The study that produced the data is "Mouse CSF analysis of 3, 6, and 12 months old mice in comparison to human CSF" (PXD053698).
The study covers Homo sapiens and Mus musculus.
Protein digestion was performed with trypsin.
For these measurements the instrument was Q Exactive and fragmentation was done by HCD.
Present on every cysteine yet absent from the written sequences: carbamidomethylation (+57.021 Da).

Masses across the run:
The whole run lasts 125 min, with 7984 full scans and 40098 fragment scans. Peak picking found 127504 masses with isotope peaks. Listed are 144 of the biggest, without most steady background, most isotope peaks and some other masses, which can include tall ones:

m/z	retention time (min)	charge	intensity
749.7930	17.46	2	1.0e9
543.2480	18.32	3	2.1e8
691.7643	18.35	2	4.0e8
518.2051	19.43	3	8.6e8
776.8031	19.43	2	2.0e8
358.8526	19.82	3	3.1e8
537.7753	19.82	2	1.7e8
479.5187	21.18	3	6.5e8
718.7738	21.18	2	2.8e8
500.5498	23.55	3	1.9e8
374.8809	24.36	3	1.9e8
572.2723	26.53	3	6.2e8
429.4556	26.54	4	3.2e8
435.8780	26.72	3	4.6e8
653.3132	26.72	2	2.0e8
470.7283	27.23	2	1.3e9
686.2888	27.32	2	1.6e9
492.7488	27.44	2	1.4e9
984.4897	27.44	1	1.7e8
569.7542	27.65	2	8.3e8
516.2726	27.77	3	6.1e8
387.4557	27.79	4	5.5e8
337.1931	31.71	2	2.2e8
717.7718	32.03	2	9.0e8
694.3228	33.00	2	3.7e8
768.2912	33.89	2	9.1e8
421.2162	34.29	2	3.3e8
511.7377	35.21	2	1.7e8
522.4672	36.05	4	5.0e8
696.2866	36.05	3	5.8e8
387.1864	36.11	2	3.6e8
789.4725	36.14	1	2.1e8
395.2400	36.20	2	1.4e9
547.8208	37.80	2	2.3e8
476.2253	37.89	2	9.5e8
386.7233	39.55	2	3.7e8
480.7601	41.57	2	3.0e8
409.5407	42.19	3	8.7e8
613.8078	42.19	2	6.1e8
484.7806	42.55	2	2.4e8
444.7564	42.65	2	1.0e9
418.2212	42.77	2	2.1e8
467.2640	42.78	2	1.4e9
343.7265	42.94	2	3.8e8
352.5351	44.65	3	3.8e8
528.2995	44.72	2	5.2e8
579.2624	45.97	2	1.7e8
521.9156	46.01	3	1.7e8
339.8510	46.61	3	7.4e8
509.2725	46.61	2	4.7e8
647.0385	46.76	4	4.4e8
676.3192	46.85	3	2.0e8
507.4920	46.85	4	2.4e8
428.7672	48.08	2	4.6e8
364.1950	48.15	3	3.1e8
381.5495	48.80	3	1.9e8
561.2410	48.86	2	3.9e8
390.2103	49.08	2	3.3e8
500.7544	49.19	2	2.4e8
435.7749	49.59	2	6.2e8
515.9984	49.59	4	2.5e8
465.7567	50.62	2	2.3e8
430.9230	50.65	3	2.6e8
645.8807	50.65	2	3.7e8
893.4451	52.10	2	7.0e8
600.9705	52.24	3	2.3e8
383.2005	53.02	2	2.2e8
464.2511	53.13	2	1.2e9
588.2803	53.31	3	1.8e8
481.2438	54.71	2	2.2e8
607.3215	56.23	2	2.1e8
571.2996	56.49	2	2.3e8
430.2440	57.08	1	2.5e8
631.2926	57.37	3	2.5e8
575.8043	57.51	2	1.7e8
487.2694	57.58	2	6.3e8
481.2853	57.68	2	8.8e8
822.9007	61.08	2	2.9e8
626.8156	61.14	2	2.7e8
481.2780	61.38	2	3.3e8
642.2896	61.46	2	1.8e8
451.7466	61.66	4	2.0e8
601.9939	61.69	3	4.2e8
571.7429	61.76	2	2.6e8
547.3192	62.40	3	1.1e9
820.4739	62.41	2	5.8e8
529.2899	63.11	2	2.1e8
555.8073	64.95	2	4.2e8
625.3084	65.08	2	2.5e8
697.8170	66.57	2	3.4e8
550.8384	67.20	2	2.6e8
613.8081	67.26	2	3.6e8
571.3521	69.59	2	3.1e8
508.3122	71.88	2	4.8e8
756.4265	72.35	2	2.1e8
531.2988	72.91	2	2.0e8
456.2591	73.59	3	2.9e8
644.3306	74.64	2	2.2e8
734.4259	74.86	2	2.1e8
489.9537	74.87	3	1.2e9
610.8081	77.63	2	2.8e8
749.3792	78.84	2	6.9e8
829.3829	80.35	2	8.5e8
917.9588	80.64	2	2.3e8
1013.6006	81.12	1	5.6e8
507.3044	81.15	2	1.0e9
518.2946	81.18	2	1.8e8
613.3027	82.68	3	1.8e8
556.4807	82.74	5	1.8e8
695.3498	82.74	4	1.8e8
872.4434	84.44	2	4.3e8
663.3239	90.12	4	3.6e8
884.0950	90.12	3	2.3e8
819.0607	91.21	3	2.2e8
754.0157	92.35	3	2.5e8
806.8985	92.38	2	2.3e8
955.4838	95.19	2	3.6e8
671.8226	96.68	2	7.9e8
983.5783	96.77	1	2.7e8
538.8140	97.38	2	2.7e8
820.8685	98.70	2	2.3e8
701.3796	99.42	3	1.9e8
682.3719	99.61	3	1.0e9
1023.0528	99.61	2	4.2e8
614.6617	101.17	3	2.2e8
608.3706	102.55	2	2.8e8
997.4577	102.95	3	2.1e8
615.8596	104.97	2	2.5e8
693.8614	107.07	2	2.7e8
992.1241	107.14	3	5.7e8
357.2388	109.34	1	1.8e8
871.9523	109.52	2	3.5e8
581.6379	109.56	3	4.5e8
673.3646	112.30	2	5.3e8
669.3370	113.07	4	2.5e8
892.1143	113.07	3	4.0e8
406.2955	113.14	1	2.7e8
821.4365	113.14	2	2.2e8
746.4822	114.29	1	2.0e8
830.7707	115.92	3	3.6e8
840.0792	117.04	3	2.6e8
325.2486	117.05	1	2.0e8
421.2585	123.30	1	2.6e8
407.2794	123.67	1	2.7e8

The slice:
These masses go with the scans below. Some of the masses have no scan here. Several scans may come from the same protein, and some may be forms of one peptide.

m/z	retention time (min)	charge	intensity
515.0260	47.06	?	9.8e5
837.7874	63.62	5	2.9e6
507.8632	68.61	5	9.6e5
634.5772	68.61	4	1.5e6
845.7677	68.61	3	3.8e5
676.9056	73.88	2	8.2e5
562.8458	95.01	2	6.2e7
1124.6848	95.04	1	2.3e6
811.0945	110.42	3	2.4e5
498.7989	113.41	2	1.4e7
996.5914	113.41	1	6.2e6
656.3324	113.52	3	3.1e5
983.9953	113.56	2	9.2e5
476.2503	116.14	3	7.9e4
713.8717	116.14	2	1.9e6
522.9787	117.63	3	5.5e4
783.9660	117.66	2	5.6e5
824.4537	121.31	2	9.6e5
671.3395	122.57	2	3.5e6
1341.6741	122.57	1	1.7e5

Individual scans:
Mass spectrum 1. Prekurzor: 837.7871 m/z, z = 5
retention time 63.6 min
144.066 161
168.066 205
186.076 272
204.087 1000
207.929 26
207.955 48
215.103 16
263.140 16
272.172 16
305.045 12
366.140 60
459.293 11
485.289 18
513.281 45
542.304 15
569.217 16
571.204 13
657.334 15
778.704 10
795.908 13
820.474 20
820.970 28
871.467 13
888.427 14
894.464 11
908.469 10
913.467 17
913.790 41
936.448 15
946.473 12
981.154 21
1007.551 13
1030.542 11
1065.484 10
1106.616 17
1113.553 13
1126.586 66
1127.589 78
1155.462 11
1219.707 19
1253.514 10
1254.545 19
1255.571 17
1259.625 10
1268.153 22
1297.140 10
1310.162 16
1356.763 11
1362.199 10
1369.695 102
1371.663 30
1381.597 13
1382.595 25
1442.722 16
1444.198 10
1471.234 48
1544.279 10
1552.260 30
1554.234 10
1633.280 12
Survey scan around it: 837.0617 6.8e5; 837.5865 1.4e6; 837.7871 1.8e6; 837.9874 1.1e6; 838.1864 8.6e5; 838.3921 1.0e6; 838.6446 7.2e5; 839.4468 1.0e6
Explained peaks: 459.29 y4 | 936.45 y8 | 1065.48 y9 +E | 263.14 b2 +VY | 513.28 b4 +IH | 894.46 b7 +PFH | 1007.55 b8 +L | 1106.62 b9 +V | 1219.71 b10 +I | 1356.76 b11 +H | 485.29 a4 | 144.07 HexNAc fragment | 168.07 HexNAc-2H2O | 186.08 HexNAc-H2O | 204.09 HexNAc | 366.14 HexHexNAc | 913.47 Y1+++ | 981.15 Y2+++ | 1268.15 Y0++ | 1369.70 Y1++ | 1442.72 Y1+Fuc++ | 1471.23 Y2++ | 1552.26 Y3++ | 1633.28 Y4++
Hits:
1. VYIHPFHLVIHN(HexNAc5Hex3Fuc1)ESTCEQLAK via the M+2 peak (90%)
From: Angiotensinogen (AGT, P01019)

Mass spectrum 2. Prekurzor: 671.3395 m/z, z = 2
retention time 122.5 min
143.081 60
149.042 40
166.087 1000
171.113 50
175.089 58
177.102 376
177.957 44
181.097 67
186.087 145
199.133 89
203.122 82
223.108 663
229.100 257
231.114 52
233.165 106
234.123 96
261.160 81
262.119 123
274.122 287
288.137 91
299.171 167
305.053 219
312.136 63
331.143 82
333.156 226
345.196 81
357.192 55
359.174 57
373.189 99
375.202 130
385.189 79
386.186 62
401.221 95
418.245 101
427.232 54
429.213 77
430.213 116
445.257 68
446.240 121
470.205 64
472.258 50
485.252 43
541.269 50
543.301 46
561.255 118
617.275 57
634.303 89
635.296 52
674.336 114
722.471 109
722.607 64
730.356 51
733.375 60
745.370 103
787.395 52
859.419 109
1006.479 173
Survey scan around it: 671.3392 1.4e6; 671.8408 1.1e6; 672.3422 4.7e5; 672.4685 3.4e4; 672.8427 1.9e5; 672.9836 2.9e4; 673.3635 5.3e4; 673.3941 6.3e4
Explained peaks: 166.09 y1 +F | 223.11 y2 +G | 143.08 b2 +AA | 274.12 b3 +M | 373.19 b4 +V | 430.21 b5 +G | 561.26 b6 +M | 674.34 b7 +L | 745.37 b8 +A | 859.42 b9 +N | 1006.48 b10 +F | 345.20 a4 | 288.14 int. MVG | 299.17 int. LAN | 333.16 int. ANF | 359.17 int. AMVG | 375.20 int. NFL | 401.22 int. VGML | 446.24 int. LANF
Hits:
1. AAMVGMLANFLGF (99%)
From: Angiotensinogen (AGT, P01019)

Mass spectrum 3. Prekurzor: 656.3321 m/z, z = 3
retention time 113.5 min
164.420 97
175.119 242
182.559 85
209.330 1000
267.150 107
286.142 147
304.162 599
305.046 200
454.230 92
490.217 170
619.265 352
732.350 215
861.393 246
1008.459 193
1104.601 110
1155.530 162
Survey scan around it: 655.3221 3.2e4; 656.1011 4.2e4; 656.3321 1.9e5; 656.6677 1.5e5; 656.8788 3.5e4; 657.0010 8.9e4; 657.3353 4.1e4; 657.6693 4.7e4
Explained peaks: 175.12 y1 +R | 304.16 y2 +E | 619.27 y5 +EAD | 732.35 y6 +L | 861.39 y7 +E | 1008.46 y8 +F | 1155.53 y9 +F | 286.14 b3 +VGE
Hits:
1. VGEVLNSIFFELEADER (99%)
From: Angiotensinogen (AGT, P01019)

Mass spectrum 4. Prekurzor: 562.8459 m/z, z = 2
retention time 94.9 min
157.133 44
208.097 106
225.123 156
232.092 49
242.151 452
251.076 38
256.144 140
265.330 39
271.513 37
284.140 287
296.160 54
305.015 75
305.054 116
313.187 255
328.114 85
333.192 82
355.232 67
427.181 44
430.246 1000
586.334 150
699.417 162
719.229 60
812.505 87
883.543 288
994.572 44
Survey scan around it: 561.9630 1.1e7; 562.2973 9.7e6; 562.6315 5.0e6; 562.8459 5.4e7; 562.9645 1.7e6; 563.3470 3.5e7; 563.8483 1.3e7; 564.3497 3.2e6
Explained peaks: 333.19 y2 +WK | 430.25 y3 +P | 586.33 y5 +GV | 699.42 y6 +L | 812.51 y7 +I | 883.54 y8 +A | 242.15 b2 +LQ | 313.19 b3 +A | 994.57 y9-NH3 | 225.12 b2-NH3 | 296.16 b3-NH3 | 256.14 int. PW-CO | 284.14 int. PW | 355.23 int. AILG
Hits:
1. LQAILGVPWK (99%)
From: Angiotensinogen (AGT, P01019)

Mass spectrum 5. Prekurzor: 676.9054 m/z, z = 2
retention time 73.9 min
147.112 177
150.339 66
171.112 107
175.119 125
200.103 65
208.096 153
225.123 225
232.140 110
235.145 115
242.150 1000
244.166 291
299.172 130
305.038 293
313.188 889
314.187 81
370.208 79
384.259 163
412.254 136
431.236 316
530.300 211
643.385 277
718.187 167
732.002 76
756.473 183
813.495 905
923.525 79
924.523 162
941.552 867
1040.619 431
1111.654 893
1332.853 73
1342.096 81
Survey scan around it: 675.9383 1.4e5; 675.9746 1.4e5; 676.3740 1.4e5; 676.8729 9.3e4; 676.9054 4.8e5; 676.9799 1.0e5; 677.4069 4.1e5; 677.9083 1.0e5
Explained peaks: 175.12 y1 +R | 232.14 y2 +G | 431.24 y4 +AQ | 530.30 y5 +V | 643.39 y6 +L | 756.47 y7 +L | 813.50 y8 +G | 941.55 y9 +Q | 1040.62 y10 +V | 1111.65 y11 +A | 242.15 b2 +LQ | 313.19 b3 +A | 412.25 b4 +V | 924.52 y9-NH3 | 225.12 b2-NH3 | 384.26 a4 | 171.11 int. AV | 200.10 int. QA | 299.17 int. QAV
Hits:
1. LQAVQGLLVAQGR (99%)
From: Angiotensinogen (AGT, P01019)

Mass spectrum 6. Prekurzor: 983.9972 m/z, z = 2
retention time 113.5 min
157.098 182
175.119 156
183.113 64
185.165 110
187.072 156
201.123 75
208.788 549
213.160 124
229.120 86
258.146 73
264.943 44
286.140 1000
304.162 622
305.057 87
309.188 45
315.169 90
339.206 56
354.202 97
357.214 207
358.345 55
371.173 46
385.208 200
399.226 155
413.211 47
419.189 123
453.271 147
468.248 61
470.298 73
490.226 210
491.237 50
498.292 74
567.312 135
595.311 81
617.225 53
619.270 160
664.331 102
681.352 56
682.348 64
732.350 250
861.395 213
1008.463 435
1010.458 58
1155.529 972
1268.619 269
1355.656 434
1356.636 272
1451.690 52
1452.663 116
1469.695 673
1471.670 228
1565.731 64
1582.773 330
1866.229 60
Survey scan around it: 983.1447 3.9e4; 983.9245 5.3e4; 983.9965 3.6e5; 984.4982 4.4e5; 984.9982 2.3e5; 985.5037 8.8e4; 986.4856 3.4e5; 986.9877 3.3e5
The same neutral mass as scan 3, at another charge and at about the same time. Recurring here: that scan's b3, y1, y2, y5, y6, y7, y8 and y9.
Explained peaks: 175.12 y1 +R | 304.16 y2 +E | 419.19 y3 +D | 490.23 y4 +A | 619.27 y5 +E | 732.35 y6 +L | 861.40 y7 +E | 1008.46 y8 +F | 1155.53 y9 +F | 1268.62 y10 +I | 1355.66 y11 +S | 1469.70 y12 +N | 1582.77 y13 +L | 157.10 b2 +VG | 286.14 b3 +E | 385.21 b4 +V | 498.29 b5 +L | 1451.69 y12-H2O | 1452.66 y12-NH3 | 595.31 b6-NH3 | 681.35 b7-H2O | 682.35 b7-NH3 | 258.15 a3 | 357.21 a4 | 470.30 a5 | 183.11 int. SI-H2O | 185.17 int. VL-CO | 187.07 int. GE | 201.12 int. SI | 213.16 int. VL | 229.12 int. EV | 315.17 int. LNS | 399.23 int. GEVL
Hits:
1. VGEVLNSIFFELEADER (99%)
From: Angiotensinogen (AGT, P01019)

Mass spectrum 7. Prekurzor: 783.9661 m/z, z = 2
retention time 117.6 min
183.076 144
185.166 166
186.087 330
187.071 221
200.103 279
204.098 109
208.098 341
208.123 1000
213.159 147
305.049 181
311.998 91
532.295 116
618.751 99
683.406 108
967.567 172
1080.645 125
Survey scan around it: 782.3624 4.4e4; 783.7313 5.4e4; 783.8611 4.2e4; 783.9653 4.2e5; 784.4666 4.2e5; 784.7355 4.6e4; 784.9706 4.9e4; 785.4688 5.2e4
Explained peaks: 204.10 y2 +QG | 213.16 b2 +VL | 683.41 b7 | 967.57 b10 +VQG | 1080.65 b11 +L | 186.09 y2-H2O | 187.07 y2-NH3 | 185.17 a2
Hits:
1. VLSALQAVQGLLVAQG (90%)
From: Angiotensinogen (AGT, P01019)

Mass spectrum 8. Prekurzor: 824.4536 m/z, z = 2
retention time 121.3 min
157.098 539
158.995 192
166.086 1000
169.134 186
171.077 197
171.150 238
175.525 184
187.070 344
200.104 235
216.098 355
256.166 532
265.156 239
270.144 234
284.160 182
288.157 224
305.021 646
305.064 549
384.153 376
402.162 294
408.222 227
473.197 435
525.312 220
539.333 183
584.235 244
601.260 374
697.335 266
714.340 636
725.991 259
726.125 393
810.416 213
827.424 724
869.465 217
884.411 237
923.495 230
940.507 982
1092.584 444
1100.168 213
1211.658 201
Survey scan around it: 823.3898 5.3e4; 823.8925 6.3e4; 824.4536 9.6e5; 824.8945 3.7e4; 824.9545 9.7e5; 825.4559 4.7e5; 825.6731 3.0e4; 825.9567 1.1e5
Explained peaks: 166.09 y1 +F | 265.16 y2 +V | 187.07 b2 +AD | 402.16 b4 +SQ | 473.20 b5 +A | 601.26 b6 +Q | 714.34 b7 +L | 827.42 b8 +L | 940.51 b9 +L | 384.15 b4-H2O | 584.24 b6-NH3 | 157.10 int. VG | 200.10 int. QA | 216.10 int. SQ | 256.17 int. VVG | 270.14 int. STV-H2O | 288.16 int. STV
Hits:
1. ADSQAQLLLSTVVGVF (99%)
From: Angiotensinogen (AGT, P01019)

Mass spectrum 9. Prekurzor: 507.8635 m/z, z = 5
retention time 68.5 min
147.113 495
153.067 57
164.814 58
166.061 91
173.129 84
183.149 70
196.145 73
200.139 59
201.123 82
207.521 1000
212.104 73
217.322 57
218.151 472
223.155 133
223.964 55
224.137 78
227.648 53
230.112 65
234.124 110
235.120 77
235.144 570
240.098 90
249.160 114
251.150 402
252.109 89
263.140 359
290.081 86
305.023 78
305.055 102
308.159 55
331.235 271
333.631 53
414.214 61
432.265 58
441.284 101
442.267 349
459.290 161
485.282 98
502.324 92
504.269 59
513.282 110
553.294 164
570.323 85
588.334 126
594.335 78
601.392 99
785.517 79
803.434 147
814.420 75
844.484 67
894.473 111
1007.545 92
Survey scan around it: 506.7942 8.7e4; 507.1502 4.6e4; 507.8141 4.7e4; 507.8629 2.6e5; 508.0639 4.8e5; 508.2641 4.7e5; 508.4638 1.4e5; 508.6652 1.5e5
Explained peaks: 147.11 y1 +K | 218.15 y2 +A | 331.24 y3 +L | 459.29 y4 +Q | 588.33 y5 +E | 263.14 b2 +VY | 513.28 b4 +IH | 894.47 b7 +PFH | 1007.55 b8 +L | 504.27 b8++ | 200.14 y2-H2O | 201.12 y2-NH3 | 441.28 y4-H2O | 442.27 y4-NH3 | 570.32 y5-H2O | 235.14 a2 | 223.16 int. IH-CO | 235.12 int. HP | 251.15 int. IH | 252.11 int. HN | 290.08 int. CE | 414.21 int. YIH
Hits:
1. VYIHPFHLVIHNESTCEQLAK (90%)
From: Angiotensinogen (AGT, P01019)

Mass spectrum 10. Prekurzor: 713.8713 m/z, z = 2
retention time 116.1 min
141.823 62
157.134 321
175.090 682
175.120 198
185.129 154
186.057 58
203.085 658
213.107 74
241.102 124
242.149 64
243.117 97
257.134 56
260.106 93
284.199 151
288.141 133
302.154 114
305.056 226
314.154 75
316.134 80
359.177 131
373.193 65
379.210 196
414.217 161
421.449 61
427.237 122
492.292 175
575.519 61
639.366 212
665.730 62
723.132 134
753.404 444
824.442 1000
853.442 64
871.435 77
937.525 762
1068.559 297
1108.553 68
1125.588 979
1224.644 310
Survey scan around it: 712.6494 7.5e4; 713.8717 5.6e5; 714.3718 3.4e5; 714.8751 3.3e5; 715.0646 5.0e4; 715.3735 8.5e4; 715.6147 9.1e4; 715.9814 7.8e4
Explained peaks: 175.12 y1 +R | 379.21 y3 +GF | 492.29 y4 +L | 639.37 y5 +F | 753.40 y6 +N | 824.44 y7 +A | 937.53 y8 +L | 1068.56 y9 +M | 1125.59 y10 +G | 1224.64 y11 +V | 203.09 b2 +AM | 302.15 b3 +V | 359.18 b4 +G | 1108.55 y10-NH3 | 175.09 a2 | 157.13 int. LA-CO | 185.13 int. LA | 288.14 int. MVG | 373.19 int. GMLA
Hits:
1. AMVGMLANFLGFR (99%)
From: Angiotensinogen (AGT, P01019)

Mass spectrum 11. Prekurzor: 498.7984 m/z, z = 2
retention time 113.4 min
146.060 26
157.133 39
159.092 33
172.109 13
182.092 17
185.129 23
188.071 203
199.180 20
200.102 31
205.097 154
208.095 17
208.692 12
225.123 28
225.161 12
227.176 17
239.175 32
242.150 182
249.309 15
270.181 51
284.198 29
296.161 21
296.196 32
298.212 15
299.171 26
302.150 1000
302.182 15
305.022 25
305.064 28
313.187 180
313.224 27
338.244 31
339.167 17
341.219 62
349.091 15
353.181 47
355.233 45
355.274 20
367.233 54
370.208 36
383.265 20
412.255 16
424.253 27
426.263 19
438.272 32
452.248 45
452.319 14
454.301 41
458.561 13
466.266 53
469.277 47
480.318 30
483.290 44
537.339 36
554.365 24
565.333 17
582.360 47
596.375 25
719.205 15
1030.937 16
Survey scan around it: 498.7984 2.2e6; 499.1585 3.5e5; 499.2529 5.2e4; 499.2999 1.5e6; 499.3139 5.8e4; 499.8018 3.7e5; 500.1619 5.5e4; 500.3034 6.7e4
Against scan 4, the neutral mass is about 128.10 Da lighter. Shared peaks include that scan's b2 and b3. Moved by the same mass: scan 4's y2 to 205.10 (y1 here), y3 to 302.15 (y2 here).
Explained peaks: 205.10 y1 +W | 302.15 y2 +P | 242.15 b2 +LQ | 313.19 b3 +A | 596.38 b6 +ILG | 225.12 b2-NH3 | 296.16 b3-NH3 | 157.13 int. AI-CO | 172.11 int. QA-CO | 185.13 int. AI | 199.18 int. IL-CO | 200.10 int. QA | 227.18 int. IL | 270.18 int. LGV | 284.20 int. ILG | 298.21 int. AIL | 355.23 int. AILG | 367.23 int. LGVP | 383.27 int. ILGV | 159.09 imm(W)
Hits:
1. LQAILGVPW (99%)
From: Angiotensinogen (AGT, P01019)

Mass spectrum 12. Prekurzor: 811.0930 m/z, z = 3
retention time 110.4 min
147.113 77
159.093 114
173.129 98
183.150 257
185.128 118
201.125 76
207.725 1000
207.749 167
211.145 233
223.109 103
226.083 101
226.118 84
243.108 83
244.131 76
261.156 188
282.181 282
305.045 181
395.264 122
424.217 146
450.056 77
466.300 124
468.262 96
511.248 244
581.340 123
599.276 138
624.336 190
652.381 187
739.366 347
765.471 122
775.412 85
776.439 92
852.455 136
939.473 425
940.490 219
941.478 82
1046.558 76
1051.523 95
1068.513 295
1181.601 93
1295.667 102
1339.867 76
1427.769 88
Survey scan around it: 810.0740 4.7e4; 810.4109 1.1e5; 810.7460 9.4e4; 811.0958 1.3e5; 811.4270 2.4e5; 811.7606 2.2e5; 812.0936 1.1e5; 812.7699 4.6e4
Explained peaks: 147.11 y1 +K | 261.16 y2 +N | 424.22 y3 +Y | 511.25 y4 +S | 624.34 y5 +L | 739.37 y6 +D | 852.46 y7 +I | 939.47 y8 +S | 1068.51 y9 +E | 1181.60 y10 +L | 1295.67 y11 +N | 185.13 b2 +IA | 282.18 b3 +P | 395.26 b4 +L | 466.30 b5 +A | 652.38 b6 +W | 765.47 b7 +I | 244.13 y2-NH3 | 173.13 int. SI-CO | 183.15 int. PL-CO | 201.13 int. SI | 211.15 int. PL | 243.11 int. NQ | 468.26 int. PLAW | 581.34 int. PLAWI | 159.09 imm(W)
Hits:
1. IAPLAWINQENLESIDLSYNK (99%)
From: Extracellular matrix protein 2 (ECM2, O94769)

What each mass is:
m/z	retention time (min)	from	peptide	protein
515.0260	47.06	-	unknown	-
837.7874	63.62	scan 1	VYIHPFHLVIHN(HexNAc5Hex3Fuc1)ESTCEQLAK via the M+2 peak	AGT
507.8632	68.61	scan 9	VYIHPFHLVIHNESTCEQLAK	AGT
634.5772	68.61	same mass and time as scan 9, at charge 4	VYIHPFHLVIHNESTCEQLAK	AGT
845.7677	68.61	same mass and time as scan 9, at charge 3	VYIHPFHLVIHNESTCEQLAK	AGT
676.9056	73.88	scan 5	LQAVQGLLVAQGR	AGT
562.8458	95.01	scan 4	LQAILGVPWK	AGT
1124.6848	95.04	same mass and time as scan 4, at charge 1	LQAILGVPWK	AGT
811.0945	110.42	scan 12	IAPLAWINQENLESIDLSYNK	ECM2
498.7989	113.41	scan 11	LQAILGVPW	AGT
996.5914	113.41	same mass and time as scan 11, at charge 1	LQAILGVPW	AGT
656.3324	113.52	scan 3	VGEVLNSIFFELEADER	AGT
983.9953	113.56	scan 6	VGEVLNSIFFELEADER	AGT
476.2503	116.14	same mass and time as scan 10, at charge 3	AMVGMLANFLGFR	AGT
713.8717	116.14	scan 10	AMVGMLANFLGFR	AGT
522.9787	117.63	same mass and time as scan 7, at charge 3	VLSALQAVQGLLVAQG	AGT
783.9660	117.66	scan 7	VLSALQAVQGLLVAQG	AGT
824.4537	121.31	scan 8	ADSQAQLLLSTVVGVF	AGT
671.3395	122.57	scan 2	AAMVGMLANFLGF	AGT
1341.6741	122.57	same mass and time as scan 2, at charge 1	AAMVGMLANFLGF	AGT

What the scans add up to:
- Scans 1, 2, 3, 4, 5, 6, 7, 8, 9, 10 and 11: 9 peptides of Angiotensinogen (AGT, P01019). These scans cover residues 27-47, 94-107, 149-158, 171-203 and 412-428 of its 476 residues.